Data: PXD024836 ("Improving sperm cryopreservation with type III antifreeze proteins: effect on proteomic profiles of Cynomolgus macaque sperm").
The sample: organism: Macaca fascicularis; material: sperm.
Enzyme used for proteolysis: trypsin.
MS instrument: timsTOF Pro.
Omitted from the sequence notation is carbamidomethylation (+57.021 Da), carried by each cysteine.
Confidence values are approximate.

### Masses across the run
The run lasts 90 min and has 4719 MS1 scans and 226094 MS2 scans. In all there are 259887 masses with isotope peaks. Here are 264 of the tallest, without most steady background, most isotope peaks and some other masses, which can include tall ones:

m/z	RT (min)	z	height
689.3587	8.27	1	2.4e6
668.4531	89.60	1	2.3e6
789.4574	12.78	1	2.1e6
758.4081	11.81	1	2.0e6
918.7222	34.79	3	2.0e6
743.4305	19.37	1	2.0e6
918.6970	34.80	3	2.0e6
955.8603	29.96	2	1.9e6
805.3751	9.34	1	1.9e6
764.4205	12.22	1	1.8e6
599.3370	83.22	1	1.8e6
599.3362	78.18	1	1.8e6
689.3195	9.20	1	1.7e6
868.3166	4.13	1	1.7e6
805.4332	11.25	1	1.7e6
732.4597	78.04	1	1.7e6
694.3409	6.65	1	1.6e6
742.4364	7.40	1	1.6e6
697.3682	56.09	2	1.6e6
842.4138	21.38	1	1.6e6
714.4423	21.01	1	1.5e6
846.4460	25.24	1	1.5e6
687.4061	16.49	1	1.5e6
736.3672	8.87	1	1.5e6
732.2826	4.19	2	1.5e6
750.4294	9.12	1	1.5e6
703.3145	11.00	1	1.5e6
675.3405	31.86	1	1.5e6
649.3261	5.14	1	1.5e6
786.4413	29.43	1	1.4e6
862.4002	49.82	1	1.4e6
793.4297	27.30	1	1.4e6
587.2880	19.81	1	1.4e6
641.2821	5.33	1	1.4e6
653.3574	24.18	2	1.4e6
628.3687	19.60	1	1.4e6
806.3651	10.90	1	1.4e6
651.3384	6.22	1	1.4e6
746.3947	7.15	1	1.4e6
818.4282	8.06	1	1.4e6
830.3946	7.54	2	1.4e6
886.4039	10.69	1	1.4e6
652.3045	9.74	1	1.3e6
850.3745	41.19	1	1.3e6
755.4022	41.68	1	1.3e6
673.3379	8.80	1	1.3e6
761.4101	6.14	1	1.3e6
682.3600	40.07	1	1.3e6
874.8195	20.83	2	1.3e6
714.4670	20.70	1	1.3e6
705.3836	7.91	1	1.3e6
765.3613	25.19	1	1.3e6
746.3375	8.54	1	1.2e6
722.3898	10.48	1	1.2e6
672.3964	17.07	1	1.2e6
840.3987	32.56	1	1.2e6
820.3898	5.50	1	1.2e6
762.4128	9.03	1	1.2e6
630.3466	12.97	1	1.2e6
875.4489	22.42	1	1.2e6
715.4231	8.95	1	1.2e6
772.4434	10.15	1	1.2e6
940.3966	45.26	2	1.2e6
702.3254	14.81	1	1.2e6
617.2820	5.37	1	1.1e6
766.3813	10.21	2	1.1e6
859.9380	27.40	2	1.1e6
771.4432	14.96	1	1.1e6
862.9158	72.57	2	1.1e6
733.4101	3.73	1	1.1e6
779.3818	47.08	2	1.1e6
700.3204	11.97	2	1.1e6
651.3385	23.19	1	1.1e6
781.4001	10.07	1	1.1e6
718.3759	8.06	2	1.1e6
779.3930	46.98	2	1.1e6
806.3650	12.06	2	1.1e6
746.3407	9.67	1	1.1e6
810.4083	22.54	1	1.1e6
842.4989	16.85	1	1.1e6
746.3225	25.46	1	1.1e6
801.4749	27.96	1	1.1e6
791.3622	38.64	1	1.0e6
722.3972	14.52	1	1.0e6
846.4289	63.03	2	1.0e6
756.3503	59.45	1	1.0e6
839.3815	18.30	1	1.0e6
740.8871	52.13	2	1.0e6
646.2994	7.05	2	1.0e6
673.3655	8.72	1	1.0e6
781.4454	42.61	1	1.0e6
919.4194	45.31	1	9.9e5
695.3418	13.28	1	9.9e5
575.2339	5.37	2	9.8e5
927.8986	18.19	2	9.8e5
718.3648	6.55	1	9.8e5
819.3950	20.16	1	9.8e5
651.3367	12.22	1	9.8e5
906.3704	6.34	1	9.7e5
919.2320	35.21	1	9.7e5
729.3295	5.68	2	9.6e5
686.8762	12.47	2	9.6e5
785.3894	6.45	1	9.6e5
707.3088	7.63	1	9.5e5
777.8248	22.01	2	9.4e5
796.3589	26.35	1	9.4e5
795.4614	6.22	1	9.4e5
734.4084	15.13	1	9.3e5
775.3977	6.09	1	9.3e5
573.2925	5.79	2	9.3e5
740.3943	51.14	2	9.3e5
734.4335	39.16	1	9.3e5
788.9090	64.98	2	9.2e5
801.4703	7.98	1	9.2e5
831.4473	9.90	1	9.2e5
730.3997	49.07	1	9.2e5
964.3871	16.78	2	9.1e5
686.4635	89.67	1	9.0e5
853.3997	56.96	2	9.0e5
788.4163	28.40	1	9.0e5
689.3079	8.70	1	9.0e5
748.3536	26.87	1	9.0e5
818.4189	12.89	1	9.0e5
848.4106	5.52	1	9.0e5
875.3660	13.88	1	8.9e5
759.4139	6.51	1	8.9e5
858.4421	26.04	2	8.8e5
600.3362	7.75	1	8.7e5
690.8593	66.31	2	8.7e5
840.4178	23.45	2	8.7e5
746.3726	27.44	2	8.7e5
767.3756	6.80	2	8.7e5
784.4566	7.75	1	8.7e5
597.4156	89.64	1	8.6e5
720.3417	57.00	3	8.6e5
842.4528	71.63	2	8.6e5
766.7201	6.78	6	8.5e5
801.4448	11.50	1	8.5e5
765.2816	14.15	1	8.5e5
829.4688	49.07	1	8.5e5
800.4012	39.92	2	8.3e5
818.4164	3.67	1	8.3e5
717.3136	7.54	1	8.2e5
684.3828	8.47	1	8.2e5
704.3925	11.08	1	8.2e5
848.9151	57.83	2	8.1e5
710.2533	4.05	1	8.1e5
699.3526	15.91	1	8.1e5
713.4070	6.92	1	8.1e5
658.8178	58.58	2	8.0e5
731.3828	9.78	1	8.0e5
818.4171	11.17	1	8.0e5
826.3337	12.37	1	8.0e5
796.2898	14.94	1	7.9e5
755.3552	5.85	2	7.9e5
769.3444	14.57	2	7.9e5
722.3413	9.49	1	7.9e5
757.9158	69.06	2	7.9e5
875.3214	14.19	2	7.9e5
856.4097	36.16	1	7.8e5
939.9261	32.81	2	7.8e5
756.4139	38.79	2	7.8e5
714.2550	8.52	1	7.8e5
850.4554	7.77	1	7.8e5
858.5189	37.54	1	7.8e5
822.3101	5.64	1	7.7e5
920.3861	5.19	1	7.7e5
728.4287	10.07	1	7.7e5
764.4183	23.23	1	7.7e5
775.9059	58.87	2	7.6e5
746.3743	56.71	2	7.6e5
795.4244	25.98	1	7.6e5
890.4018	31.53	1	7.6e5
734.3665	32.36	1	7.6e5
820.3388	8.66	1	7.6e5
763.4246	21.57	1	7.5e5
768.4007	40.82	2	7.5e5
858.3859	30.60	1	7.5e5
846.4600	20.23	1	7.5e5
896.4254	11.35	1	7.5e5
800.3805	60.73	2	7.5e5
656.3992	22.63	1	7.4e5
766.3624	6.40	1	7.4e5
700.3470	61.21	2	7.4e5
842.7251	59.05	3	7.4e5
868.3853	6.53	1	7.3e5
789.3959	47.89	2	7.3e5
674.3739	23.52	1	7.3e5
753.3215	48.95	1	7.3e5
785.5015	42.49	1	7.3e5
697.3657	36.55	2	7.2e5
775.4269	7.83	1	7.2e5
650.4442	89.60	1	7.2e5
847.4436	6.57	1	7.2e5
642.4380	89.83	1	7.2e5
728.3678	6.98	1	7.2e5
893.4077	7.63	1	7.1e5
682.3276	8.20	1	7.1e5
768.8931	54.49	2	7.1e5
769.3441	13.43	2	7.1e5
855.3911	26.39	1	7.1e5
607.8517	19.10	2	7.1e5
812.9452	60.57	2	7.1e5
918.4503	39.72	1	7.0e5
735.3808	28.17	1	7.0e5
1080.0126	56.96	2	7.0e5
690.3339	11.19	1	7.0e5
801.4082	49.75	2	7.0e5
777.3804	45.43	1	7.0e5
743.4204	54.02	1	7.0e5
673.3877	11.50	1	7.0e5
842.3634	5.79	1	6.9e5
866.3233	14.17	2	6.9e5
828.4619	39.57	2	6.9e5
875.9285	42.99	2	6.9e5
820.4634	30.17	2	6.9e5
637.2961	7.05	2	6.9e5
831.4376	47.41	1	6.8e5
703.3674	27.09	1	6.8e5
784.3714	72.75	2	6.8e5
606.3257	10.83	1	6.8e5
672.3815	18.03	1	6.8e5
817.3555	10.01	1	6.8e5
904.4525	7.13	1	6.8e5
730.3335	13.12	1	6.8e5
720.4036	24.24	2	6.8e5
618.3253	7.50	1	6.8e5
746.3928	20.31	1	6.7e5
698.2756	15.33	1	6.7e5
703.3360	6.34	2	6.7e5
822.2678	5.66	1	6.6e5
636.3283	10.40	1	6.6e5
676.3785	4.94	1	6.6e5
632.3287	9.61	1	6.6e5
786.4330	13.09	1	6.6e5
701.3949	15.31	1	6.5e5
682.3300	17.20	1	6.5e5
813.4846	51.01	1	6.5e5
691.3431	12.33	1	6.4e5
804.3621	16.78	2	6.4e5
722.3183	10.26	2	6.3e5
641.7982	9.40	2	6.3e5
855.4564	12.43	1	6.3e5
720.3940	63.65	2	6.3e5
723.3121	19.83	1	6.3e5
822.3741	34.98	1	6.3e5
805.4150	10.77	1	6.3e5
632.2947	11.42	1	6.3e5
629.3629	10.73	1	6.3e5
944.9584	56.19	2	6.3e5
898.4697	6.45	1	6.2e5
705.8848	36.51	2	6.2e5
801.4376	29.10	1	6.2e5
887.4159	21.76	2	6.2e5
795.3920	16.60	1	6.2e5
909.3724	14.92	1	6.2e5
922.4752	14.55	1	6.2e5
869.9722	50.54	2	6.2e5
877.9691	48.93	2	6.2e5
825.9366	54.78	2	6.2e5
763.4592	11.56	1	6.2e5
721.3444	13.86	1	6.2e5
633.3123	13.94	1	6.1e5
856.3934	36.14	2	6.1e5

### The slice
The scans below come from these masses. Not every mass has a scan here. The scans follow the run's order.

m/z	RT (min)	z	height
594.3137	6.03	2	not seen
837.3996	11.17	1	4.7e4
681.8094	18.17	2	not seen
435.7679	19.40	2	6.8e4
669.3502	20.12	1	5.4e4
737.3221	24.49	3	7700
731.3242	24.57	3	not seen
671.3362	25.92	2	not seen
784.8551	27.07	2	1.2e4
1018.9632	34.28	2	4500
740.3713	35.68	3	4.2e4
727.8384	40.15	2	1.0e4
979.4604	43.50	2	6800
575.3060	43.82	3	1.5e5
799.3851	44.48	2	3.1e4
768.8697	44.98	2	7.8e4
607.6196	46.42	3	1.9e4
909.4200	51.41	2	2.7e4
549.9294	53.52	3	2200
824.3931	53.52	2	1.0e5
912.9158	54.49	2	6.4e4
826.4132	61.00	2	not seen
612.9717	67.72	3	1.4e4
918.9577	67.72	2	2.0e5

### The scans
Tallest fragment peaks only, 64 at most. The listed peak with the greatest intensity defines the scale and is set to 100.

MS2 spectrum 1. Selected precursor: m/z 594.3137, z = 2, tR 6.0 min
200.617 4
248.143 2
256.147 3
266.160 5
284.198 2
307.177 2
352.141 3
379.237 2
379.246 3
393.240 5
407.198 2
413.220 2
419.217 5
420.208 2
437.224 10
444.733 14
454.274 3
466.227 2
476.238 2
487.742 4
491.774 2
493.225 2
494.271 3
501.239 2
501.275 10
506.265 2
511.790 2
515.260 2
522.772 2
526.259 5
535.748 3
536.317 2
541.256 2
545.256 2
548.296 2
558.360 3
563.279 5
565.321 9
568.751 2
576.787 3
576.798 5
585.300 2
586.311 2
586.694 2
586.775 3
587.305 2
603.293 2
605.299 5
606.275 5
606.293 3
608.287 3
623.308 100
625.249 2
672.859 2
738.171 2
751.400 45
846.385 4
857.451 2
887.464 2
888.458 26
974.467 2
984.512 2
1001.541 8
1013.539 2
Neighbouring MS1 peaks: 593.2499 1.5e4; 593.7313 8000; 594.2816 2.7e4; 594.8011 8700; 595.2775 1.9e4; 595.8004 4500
Likeliest peptide: WLHKPSYTR
Confidence: 0.99
Ions assigned: y4 at 526.259; y5 at 623.308; y6 at 751.400; y7 at 888.458; y7++ at 444.733; y8 at 1001.541; y8++ at 501.275; b3 at 437.224; b4 at 565.321; y5-H2O at 605.299; y5-NH3 at 606.275; y8-NH3 at 984.512; b3-H2O at 419.217; b4-NH3 at 548.296; int HK at 266.160

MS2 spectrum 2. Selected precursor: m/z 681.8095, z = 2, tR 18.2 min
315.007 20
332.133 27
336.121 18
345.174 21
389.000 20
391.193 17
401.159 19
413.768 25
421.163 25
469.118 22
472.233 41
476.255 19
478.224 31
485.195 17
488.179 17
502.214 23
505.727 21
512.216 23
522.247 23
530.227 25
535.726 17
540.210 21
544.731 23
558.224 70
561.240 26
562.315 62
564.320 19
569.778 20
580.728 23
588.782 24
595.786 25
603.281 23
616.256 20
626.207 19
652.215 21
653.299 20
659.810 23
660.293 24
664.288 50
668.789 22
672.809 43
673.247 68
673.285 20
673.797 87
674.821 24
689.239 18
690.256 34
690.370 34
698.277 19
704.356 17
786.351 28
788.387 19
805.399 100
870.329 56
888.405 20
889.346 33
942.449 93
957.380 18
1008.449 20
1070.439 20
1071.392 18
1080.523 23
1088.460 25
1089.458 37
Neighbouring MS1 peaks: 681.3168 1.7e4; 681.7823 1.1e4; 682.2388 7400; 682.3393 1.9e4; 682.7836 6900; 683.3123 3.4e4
Likeliest peptide: GDFTHDQSISQK
Confidence: 0.99
Ions assigned: y5 at 562.315; y6 at 690.370; y7 at 805.399; y8 at 942.449; y9++ at 522.247; y10++ at 595.786; y11++ at 653.299; b4 at 421.163; b5 at 558.224; b6 at 673.247; b7++ at 401.159; b10 at 1088.460; b10++ at 544.731; y3-NH3 at 345.174; y7-NH3 at 788.387; b5-H2O at 540.210; b8-H2O at 870.329; b10-H2O at 1070.439; b10-H2O++ at 535.726; a5 at 530.227; p-H2O++ at 672.809; p-NH3++ at 673.285

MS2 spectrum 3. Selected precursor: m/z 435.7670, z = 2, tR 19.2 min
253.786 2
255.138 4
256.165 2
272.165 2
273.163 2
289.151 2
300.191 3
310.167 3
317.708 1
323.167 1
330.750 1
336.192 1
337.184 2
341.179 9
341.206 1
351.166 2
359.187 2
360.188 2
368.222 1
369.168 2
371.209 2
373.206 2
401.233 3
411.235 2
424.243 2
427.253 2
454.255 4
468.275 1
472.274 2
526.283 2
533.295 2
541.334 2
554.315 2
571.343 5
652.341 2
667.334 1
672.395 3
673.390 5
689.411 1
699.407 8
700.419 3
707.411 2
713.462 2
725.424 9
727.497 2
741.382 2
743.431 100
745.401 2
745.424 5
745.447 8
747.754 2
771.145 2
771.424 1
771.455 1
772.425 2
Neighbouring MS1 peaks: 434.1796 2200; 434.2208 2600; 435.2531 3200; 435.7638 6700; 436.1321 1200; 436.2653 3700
Likeliest peptide: VVTVEPVK
Confidence: 0.60
Not ruled out: anything else (0.40)
Ions assigned: y4 at 472.274; y5 at 571.343; y6 at 672.395; y7 at 771.455; b3 at 300.191; y5-NH3 at 554.315; p-NH3++ at 427.253

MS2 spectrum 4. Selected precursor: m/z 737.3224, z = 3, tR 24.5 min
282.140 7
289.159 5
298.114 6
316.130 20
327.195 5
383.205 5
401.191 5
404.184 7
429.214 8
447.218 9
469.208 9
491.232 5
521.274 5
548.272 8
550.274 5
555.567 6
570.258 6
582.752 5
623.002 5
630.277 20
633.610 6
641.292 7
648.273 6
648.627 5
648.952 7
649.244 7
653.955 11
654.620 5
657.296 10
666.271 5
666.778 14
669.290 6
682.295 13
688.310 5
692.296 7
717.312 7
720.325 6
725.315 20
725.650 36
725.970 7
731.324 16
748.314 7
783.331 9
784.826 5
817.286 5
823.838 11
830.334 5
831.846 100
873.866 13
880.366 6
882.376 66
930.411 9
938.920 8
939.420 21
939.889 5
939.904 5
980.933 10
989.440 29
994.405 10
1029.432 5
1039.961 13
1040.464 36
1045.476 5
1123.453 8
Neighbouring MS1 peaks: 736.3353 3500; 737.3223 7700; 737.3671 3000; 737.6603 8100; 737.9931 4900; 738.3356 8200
Likeliest peptide: MTTLTPAYHAENYSPEDNR
Confidence: 0.99
Ions assigned: y2 at 289.159; y3 at 404.184; y5 at 630.277; y6 at 717.312; y7 at 880.366; y8 at 994.405; y9 at 1123.453; y11++ at 666.271; y13++ at 783.331; y14++ at 831.846; y15++ at 882.376; y16++ at 938.920; y17++ at 989.440; y18++ at 1039.961; b4 at 447.218; b5 at 548.272; y15-NH3++ at 873.866; y16-NH3++ at 930.411; y17-NH3++ at 980.933; b3-H2O at 316.130; b4-H2O at 429.214; b12-NH3++ at 657.296; p-H2O+++ at 731.324; int PAYHAE at 669.290

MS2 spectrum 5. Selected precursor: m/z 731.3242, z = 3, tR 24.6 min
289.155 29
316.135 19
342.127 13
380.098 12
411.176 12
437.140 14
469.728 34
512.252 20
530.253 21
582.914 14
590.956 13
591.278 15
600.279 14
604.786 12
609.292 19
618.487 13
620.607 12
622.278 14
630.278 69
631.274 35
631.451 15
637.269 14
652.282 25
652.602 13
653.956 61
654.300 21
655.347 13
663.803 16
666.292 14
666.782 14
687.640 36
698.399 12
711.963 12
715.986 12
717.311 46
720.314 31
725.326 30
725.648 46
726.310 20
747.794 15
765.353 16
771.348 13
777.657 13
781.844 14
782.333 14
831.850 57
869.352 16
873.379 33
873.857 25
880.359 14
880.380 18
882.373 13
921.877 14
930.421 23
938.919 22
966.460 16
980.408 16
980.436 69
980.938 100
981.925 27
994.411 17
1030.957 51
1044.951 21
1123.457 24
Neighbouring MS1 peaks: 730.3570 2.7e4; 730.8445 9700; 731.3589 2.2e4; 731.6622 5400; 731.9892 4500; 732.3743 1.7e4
Against scan 4, this peptide measures about 17.99 Da lighter. Shared peaks include that scan's y5, y6, y7, y8, y9, y14++, y15++ and y16++. Shifted by that mass, divided by the ion's charge: that scan's y17++ to 980.436, y18++ to 1030.957.
Likeliest peptide: MTT[Dehydrated]LTPAYHAENYSPEDNR
Confidence: 0.80
Not ruled out: MTTLT[Dehydrated]PAYHAENYSPEDNR (0.05); anything else (0.15)
The site of the modification is ambiguous.
Ions assigned under the best match: y2 at 289.155; y5 at 630.278; y6 at 717.311; y7 at 880.380; y8 at 994.411; y9 at 1123.457; y14++ at 831.850; y15++ at 882.373; y16++ at 938.919; y17++ at 980.436; y17+++ at 653.956; y18++ at 1030.957; y18+++ at 687.640; b3 at 316.135; b5 at 530.253; b14++ at 781.844; y15-H2O++ at 873.379; y15-NH3++ at 873.857; b5-H2O at 512.252; b6-H2O at 609.292; p-H2O+++ at 725.326; p-NH3+++ at 725.648; int PED at 342.127; y17++ M+1 at 980.938

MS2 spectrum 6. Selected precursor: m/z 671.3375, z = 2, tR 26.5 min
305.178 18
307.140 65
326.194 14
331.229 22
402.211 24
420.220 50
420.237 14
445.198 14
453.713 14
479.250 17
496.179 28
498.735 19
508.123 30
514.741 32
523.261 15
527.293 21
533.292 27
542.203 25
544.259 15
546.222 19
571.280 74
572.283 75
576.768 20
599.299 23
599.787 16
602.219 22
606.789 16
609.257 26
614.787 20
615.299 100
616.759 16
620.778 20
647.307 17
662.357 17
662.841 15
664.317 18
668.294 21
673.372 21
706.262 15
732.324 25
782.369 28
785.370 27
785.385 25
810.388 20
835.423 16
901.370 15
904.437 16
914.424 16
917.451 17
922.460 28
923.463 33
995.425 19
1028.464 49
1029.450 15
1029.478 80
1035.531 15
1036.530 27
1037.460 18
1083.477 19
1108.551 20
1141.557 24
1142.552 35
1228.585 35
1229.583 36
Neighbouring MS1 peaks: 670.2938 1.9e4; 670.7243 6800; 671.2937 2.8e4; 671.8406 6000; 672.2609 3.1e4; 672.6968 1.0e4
Likeliest peptide: ISLNEDHLLCK
Confidence: 0.99
Ions assigned: y2 at 307.140; y3 at 420.220; y6 at 785.385; y7 at 914.424; y8 at 1028.464; y8++ at 514.741; y9 at 1141.557; y9++ at 571.280; y10 at 1228.585; y10++ at 614.787; b8 at 922.460; b9 at 1035.531; y3-H2O at 402.211; b8-H2O at 904.437; p-NH3++ at 662.841; b8 M+1 at 923.463; y10 M+1 at 1229.583

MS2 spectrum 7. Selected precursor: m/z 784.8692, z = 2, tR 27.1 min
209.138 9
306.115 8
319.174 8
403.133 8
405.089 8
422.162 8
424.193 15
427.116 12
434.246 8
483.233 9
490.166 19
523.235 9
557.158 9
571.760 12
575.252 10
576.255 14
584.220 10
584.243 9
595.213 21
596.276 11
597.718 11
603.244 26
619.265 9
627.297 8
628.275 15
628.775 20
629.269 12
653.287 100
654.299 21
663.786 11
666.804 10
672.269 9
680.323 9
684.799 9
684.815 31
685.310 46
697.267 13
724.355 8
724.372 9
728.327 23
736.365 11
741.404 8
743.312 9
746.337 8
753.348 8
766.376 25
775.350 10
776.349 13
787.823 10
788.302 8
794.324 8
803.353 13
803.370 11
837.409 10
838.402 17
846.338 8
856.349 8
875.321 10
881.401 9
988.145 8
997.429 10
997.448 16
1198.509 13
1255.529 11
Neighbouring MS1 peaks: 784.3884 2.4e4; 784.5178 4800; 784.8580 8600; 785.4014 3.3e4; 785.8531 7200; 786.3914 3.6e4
Likeliest peptide: ISIGGGSCAIGGGYGSR
Confidence: 0.99
Ions assigned: y3 at 319.174; y6 at 596.276; y7 at 653.287; y8 at 766.376; y9 at 837.409; y10 at 997.448; y13 at 1198.509; y14 at 1255.529; y14++ at 628.275; y15++ at 684.815; y16++ at 728.327; b9 at 803.370; y14-H2O++ at 619.265; p-NH3++ at 776.349; y14++ M+1 at 628.775

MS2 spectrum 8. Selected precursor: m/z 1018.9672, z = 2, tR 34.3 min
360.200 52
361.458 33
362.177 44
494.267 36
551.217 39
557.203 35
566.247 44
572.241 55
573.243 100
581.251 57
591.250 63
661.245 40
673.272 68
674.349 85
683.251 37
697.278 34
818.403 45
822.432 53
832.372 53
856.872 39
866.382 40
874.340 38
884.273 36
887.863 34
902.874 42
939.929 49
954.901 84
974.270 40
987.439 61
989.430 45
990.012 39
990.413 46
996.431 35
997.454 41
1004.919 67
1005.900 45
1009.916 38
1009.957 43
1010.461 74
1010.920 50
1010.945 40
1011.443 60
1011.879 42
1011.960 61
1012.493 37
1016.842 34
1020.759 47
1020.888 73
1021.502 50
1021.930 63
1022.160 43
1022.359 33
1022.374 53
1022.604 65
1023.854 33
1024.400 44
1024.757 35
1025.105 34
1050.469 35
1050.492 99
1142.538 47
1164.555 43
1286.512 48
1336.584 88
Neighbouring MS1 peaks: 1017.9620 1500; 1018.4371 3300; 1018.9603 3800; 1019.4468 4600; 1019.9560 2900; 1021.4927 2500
Likeliest peptide: TGFHETSNINDFSAGVANR
Confidence: 0.40
Not ruled out: anything else (0.60)
Ions assigned: y3 at 360.200; y7 at 674.349; y10 at 1050.492; y17++ at 939.929; b5 at 572.241; b9 at 987.439; b17-NH3++ at 866.382; p-H2O++ at 1009.957; p-NH3++ at 1010.461

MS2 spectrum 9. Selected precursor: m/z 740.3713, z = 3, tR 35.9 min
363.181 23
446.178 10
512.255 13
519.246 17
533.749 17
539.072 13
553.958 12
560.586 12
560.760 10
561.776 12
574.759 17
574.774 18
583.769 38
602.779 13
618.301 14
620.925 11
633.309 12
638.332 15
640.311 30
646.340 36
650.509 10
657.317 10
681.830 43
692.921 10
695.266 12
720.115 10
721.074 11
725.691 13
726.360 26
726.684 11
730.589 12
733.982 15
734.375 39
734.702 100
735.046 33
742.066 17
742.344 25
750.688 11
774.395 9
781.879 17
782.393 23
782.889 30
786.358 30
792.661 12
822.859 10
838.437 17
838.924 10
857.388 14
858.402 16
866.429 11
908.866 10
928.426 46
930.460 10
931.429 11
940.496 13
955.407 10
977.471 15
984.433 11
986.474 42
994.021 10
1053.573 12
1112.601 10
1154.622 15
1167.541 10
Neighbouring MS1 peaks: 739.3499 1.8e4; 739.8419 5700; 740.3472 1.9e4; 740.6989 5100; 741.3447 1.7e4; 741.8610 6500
Likeliest peptide: LREEEEAAHTLTISIYDTK
Confidence: 0.99
Ions assigned: y3 at 363.181; y6 at 726.360; y8 at 940.496; y9 at 1053.573; y10 at 1154.622; y11++ at 646.340; b5 at 657.317; b6 at 786.358; b7 at 857.388; b8 at 928.426; b10++ at 583.769; b11++ at 640.311; b17++ at 986.474; b10-H2O++ at 574.774; b12-H2O++ at 681.830; b14-H2O++ at 781.879; b15-H2O++ at 838.437; b15-NH3++ at 838.924; b17-H2O++ at 977.471; p-H2O+++ at 734.375; p-NH3+++ at 734.702

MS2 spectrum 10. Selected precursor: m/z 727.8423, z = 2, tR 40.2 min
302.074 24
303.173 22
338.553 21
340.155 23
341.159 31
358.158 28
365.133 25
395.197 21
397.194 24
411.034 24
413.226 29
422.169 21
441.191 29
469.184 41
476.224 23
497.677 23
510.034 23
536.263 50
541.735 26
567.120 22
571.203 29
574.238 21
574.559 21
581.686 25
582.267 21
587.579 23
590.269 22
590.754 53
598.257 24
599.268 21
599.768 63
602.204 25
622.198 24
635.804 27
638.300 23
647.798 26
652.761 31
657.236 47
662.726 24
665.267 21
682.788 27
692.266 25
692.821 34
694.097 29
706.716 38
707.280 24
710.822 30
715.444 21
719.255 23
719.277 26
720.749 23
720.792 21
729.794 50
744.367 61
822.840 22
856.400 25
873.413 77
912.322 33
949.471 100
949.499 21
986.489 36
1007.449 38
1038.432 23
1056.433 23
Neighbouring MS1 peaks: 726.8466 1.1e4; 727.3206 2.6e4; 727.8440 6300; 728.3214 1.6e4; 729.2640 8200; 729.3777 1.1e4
Likeliest peptide: [Gln->pyro-Glu]-QIDELEGQFHQK
Confidence: 0.90
Ions assigned: y6 at 744.367; y7 at 873.413; y8 at 986.489; b4 at 469.184; b5 at 582.267; b10++ at 590.754; y3-NH3 at 395.197; a4 at 441.191

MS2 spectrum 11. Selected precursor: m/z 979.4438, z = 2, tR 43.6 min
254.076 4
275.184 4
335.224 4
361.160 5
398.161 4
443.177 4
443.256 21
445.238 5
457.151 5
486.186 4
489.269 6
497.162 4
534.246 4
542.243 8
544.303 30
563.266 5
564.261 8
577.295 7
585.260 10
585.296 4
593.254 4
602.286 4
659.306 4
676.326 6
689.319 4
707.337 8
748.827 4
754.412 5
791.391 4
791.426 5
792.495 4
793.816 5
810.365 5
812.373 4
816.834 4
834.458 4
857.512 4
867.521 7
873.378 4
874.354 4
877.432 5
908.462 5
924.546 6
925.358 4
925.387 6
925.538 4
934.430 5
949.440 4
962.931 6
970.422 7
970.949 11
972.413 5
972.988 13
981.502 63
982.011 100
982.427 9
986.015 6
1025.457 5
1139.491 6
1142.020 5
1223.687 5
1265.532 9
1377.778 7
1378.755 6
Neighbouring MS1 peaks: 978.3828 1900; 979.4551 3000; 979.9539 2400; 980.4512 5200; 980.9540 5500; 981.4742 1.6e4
Likeliest peptide: LTTFNEIDM[Oxidation]SNIQEMR
Confidence: 0.45
Not ruled out: anything else (0.55)
Ions assigned: y4 at 563.266; y7 at 877.432; y9 at 1139.491; b5 at 577.295; y5-NH3 at 659.306; b4-H2O at 445.238; b6-NH3 at 689.319; b11-NH3 at 1265.532; p-NH3++ at 970.949

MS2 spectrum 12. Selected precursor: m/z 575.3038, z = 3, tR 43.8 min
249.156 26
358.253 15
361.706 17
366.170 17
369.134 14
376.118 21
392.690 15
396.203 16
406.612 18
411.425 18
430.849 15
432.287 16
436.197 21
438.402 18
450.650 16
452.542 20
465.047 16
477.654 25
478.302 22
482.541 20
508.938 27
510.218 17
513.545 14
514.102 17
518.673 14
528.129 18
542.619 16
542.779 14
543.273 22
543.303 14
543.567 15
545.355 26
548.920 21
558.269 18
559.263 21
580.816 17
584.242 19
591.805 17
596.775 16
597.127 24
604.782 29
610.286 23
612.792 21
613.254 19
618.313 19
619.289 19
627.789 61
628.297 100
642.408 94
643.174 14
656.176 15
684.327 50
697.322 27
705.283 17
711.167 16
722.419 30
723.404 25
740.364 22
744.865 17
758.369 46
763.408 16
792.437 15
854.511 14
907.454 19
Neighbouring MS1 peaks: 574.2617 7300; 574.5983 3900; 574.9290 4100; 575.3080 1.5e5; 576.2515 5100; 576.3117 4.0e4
Likeliest peptide: VTGHYISPFHDIPLK
Confidence: 0.55
Not ruled out: anything else (0.45)
Ions assigned: y6++ at 361.706; b7 at 758.369; b11++ at 627.789; b12++ at 684.327; b7-H2O at 740.364

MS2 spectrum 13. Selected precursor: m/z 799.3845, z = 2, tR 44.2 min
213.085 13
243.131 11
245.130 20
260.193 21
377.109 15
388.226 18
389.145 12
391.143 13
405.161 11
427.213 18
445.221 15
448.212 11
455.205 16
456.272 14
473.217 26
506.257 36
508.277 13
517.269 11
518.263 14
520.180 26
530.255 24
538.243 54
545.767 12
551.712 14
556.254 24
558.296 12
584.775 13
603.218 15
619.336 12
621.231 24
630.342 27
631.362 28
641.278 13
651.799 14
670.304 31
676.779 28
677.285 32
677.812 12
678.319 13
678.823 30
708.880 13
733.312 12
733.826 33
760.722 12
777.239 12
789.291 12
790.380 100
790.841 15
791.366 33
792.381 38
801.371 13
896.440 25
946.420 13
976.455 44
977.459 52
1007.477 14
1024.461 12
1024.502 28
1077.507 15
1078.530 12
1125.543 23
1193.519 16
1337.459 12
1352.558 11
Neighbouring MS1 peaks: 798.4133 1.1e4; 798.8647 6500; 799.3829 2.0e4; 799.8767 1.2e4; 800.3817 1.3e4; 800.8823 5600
Likeliest peptide: EIETTQNYLMDIK
Confidence: 0.99
Ions assigned: y2 at 260.193; y4 at 506.257; y5 at 619.336; y7 at 896.440; y8 at 1024.502; y9 at 1125.543; y11++ at 678.319; b2 at 243.131; b4 at 473.217; y8-NH3 at 1007.477; b4-H2O at 455.205; b5-H2O at 556.254; a4 at 445.221; p-H2O++ at 790.380
Probably co-isolated: MLCDTWCIEAAAR [z=2] - b2 at 245.130; y4 at 388.226; y5 at 517.269; b4 at 520.180; b5 at 621.231; y8 at 976.455; y11 at 1352.558

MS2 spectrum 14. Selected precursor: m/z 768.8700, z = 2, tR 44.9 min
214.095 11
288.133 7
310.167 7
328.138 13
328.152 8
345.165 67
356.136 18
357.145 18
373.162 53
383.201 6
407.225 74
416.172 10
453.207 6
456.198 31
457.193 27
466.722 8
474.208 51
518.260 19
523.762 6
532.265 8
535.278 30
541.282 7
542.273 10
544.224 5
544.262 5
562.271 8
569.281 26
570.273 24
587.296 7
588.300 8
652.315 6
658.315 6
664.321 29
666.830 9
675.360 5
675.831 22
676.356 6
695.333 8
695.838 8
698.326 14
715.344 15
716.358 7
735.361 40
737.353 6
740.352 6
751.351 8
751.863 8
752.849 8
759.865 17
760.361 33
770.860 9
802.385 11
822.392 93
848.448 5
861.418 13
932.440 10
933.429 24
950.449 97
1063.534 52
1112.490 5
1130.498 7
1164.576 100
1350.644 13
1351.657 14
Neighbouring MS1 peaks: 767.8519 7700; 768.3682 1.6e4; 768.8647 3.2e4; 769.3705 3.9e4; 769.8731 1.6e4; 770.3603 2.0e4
Likeliest peptide: WWTIQSAEQPYK
Confidence: 0.99
Ions assigned: y2 at 310.167; y3 at 407.225; y4 at 535.278; y5 at 664.321; y6 at 735.361; y7 at 822.392; y8 at 950.449; y9 at 1063.534; y9++ at 532.265; y10 at 1164.576; y11 at 1350.644; y11++ at 675.831; b2 at 373.162; b3 at 474.208; b4 at 587.296; b5 at 715.344; b6 at 802.385; b9 at 1130.498; y4-NH3 at 518.260; y8-H2O at 932.440; y8-NH3 at 933.429; y8-H2O++ at 466.722; y9-NH3++ at 523.762; y11-H2O++ at 666.830; b3-H2O at 456.198; b4-H2O at 569.281; b5-NH3 at 698.326; b9-H2O at 1112.490; a2 at 345.165; p-H2O++ at 759.865; p-NH3++ at 760.361; int WT at 288.133; int QSAE at 416.172; y11 M+1 at 1351.657

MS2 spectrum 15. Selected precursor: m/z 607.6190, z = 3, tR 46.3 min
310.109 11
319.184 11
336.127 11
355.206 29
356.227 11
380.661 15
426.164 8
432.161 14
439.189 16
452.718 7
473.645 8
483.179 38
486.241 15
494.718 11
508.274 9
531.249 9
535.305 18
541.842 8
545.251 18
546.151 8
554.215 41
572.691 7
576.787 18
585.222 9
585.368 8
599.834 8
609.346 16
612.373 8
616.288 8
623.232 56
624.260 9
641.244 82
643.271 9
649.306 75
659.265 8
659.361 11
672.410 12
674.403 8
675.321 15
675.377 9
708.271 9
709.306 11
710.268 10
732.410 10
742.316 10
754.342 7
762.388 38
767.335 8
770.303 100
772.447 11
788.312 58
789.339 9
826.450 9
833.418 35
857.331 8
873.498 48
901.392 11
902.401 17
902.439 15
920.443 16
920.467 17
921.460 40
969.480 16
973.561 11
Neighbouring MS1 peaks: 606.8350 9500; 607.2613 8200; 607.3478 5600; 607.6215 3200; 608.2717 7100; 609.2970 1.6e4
Likeliest peptide: DTHEASFLSALYMHAK
Confidence: 0.99
Ions assigned: y3 at 355.206; y4 at 486.241; y5 at 649.306; y6 at 762.388; y7 at 833.418; y8 at 920.467; b4 at 483.179; b5 at 554.215; b6 at 641.244; b7 at 788.312; b8 at 901.392; b9++ at 494.718; y8-H2O at 902.439; y9-H2O++ at 508.274; b3-H2O at 336.127; b6-H2O at 623.232; b7-H2O at 770.303; int THEA at 439.189; int LYMH at 545.251

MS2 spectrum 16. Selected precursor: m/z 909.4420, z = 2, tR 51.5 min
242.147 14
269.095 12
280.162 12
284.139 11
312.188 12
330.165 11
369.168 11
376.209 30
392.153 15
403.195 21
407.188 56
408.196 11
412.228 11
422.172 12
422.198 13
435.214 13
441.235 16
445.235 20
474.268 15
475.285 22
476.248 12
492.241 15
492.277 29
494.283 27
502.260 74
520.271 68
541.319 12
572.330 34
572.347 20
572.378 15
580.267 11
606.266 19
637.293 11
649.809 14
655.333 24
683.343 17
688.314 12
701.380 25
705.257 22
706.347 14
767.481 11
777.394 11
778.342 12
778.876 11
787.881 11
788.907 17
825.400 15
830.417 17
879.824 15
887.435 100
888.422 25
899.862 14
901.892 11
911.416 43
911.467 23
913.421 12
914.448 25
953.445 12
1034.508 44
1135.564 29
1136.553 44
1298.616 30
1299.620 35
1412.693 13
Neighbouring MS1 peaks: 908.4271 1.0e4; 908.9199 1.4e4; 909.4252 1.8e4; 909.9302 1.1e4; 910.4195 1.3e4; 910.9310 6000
Likeliest peptide: GSVYIYTFGEEPTLNK
Confidence: 0.99
Ions assigned: y4 at 475.285; y5 at 572.347; y6 at 701.380; y7 at 830.417; y8 at 887.435; y9 at 1034.508; y10 at 1135.564; y11 at 1298.616; y11++ at 649.809; y12++ at 706.347; y13++ at 787.881; b4 at 407.188; b5 at 520.271; b6 at 683.343; y8-H2O++ at 435.214; y13-H2O++ at 778.876; b5-H2O at 502.260; b8-H2O at 913.421; a5 at 492.277; int PTL at 312.188; y11 M+1 at 1299.620

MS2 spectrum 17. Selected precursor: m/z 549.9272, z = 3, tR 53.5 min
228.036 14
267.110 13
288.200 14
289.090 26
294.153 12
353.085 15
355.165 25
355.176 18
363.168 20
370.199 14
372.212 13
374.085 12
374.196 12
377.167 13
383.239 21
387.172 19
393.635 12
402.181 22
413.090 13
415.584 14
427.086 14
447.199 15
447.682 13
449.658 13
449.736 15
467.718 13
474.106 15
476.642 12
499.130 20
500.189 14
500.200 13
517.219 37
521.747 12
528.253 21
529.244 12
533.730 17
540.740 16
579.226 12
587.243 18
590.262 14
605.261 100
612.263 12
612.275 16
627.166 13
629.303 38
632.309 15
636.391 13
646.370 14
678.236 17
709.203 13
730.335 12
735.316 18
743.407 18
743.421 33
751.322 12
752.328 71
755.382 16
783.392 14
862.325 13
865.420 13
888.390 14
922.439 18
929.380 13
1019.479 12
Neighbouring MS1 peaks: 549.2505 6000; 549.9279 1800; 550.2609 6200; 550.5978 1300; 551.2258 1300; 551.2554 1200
Likeliest peptide: QVCQLPGLFSYAQH
Confidence: 0.70
Not ruled out: anything else (0.30)
Ions assigned: y3 at 355.176; y5 at 605.261; y6 at 752.328; y7 at 865.420; y8 at 922.439; y9 at 1019.479; b5 at 629.303; b7 at 783.392; y2-NH3 at 267.110; y6-NH3 at 735.316; b5-NH3 at 612.275; a7 at 755.382; int CQL at 402.181

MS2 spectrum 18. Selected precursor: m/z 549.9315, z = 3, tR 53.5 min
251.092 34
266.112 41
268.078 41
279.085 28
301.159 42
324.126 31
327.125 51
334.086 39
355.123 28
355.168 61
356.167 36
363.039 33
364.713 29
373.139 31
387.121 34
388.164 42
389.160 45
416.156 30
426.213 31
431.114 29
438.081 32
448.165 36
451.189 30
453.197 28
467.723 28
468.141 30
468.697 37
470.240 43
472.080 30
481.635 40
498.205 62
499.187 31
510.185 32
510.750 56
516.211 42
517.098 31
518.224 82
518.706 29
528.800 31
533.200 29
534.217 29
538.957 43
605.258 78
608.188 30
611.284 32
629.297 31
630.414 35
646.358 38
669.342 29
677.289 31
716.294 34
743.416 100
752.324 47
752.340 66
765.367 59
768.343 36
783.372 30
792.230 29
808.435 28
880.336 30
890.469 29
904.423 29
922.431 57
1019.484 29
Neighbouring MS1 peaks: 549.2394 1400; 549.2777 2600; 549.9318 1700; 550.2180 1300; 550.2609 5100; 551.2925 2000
Likeliest peptide: QVCQLPGLFSYAQH
Confidence: 0.99
Ions assigned: y3 at 355.168; y4 at 518.224; y5 at 605.258; y6 at 752.340; y8 at 922.431; y9 at 1019.484; b3 at 388.164; b4 at 516.211; b5 at 629.297; b7 at 783.372; y8-H2O at 904.423; b4-H2O at 498.205; b4-NH3 at 499.187; b5-H2O at 611.284; b7-H2O at 765.367

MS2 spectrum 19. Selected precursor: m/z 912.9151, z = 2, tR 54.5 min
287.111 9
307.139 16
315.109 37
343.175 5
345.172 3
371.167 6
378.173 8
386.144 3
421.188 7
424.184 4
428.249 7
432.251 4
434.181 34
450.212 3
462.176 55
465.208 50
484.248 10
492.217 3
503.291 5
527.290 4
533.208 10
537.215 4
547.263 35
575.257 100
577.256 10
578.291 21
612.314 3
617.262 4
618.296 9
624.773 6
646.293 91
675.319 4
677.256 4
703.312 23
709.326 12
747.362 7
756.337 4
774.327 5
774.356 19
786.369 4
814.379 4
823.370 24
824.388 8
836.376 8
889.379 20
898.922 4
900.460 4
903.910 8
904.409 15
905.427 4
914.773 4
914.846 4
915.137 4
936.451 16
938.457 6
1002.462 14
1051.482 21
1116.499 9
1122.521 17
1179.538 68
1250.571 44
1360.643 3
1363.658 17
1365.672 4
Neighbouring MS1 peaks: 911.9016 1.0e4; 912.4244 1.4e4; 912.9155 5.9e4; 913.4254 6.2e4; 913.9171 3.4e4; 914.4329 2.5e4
Likeliest peptide: PGCFIAGADINMLSACK
Confidence: 0.98
Ions assigned: y2 at 307.139; y3 at 378.173; y4 at 465.208; y5 at 578.291; y6 at 709.326; y7 at 823.370; y8 at 936.451; y9 at 1051.482; y10 at 1122.521; y11 at 1179.538; y12 at 1250.571; y13 at 1363.658; b3 at 315.109; b4 at 462.176; b5 at 575.257; b6 at 646.293; b7 at 703.312; b8 at 774.356; b9 at 889.379; b10 at 1002.462; b11 at 1116.499; b13 at 1360.643; y14-NH3++ at 747.362; b8-H2O at 756.337; a3 at 287.111; a4 at 434.181; a5 at 547.263; a6 at 618.296; a7 at 675.319; p-H2O++ at 903.910; p-NH3++ at 904.409; int CFI at 421.188

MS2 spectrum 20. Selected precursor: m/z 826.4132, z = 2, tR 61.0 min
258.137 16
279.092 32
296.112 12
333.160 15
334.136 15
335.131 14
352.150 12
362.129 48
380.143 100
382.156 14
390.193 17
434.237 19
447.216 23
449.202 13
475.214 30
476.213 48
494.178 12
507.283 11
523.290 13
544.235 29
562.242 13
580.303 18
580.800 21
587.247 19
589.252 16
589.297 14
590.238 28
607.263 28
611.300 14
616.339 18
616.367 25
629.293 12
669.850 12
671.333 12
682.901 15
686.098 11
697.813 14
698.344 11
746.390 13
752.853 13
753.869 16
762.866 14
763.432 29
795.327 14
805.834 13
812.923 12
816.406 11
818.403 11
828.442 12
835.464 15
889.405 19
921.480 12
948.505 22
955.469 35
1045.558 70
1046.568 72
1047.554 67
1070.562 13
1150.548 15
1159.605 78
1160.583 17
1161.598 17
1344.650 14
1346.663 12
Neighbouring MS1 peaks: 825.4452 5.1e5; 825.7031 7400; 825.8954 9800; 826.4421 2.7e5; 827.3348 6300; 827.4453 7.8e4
Likeliest peptide: DYTINPNAFLLDQK
Confidence: 0.99
Ions assigned: y3 at 390.193; y5 at 616.367; y6 at 763.432; y8 at 948.505; y9 at 1045.558; y9++ at 523.290; y10 at 1159.605; y10++ at 580.303; b2 at 279.092; b3 at 380.143; b5 at 607.263; b8 at 889.405; y6-NH3 at 746.390; b3-H2O at 362.129; b4-H2O at 475.214; b5-H2O at 589.252; b5-NH3 at 590.238; a3 at 352.150; y10++ M+1 at 580.800; y9 M+1 at 1046.568

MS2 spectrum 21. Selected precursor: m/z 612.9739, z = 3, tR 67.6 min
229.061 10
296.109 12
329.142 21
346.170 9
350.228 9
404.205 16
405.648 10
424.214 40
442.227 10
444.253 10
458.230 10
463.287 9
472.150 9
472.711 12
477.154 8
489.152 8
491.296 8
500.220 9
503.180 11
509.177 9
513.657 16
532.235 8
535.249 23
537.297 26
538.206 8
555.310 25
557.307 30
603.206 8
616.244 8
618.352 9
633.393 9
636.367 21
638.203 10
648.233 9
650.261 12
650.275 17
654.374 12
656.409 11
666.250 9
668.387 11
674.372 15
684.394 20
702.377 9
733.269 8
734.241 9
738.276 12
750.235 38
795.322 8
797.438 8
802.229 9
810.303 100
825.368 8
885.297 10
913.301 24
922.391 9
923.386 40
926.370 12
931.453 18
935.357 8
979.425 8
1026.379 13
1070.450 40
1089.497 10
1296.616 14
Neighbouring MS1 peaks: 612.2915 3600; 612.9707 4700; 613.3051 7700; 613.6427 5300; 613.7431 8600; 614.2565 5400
Likeliest peptide: VLPGSSILFLCDMQEK
Confidence: 0.90
Ions assigned: y3 at 404.205; y4 at 535.249; y5 at 650.275; y6 at 810.303; y7 at 923.386; y8 at 1070.450; y10 at 1296.616; b7 at 654.374; b7-H2O at 636.367; int PGSS at 329.142; int PGSSI at 442.227; int PGSSIL at 555.310

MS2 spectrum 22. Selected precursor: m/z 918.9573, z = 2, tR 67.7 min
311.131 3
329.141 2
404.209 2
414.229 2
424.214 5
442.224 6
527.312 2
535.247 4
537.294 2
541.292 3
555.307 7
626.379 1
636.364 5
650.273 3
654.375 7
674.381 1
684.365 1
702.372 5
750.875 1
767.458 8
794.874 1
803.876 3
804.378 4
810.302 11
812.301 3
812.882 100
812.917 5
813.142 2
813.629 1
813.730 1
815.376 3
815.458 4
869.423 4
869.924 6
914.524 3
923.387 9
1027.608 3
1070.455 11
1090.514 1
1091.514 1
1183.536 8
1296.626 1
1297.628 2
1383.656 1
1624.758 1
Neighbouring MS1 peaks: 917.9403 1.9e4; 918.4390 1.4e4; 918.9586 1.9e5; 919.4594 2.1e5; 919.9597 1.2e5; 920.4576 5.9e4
Same neutral mass as scan 21, at another charge and at about the same time. Shared peaks include scan 21's b7, y3, y4, y5, y6, y7, y8 and y10.
Likeliest peptide: VLPGSSILFLCDMQEK
Confidence: 0.99
Ions assigned: y3 at 404.209; y4 at 535.247; y5 at 650.273; y6 at 810.302; y7 at 923.387; y8 at 1070.455; y9 at 1183.536; y10 at 1296.626; y11 at 1383.656; y14 at 1624.758; y14++ at 812.882; y15++ at 869.423; b6 at 541.292; b7 at 654.375; b8 at 767.458; b9 at 914.524; b10 at 1027.608; y14-H2O++ at 803.876; b7-H2O at 636.364; a7 at 626.379; int PGSS at 329.141; int PGSSI at 442.224; int PGSSIL at 555.307; y14-H2O++ M+1 at 804.378; y15++ M+1 at 869.924; y10 M+1 at 1297.628

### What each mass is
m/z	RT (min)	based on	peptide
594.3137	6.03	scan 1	WLHKPSYTR
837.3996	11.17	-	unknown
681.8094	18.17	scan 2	GDFTHDQSISQK
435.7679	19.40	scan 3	VVTVEPVK (uncertain)
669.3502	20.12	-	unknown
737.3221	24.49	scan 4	MTTLTPAYHAENYSPEDNR
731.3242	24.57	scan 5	MTT[Dehydrated]LTPAYHAENYSPEDNR (site uncertain)
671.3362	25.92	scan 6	ISLNEDHLLCK
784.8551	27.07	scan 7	ISIGGGSCAIGGGYGSR
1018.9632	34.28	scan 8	TGFHETSNINDFSAGVANR (only a guess)
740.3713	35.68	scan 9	LREEEEAAHTLTISIYDTK
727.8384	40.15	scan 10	[Gln->pyro-Glu]-QIDELEGQFHQK
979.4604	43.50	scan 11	LTTFNEIDM[Oxidation]SNIQEMR (only a guess)
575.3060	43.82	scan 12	VTGHYISPFHDIPLK (uncertain)
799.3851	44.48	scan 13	EIETTQNYLMDIK
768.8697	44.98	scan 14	WWTIQSAEQPYK
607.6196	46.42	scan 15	DTHEASFLSALYMHAK
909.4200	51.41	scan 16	GSVYIYTFGEEPTLNK
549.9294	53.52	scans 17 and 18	QVCQLPGLFSYAQH
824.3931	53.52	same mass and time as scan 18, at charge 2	QVCQLPGLFSYAQH
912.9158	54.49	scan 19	PGCFIAGADINMLSACK
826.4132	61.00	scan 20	DYTINPNAFLLDQK
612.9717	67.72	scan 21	VLPGSSILFLCDMQEK
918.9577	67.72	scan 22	VLPGSSILFLCDMQEK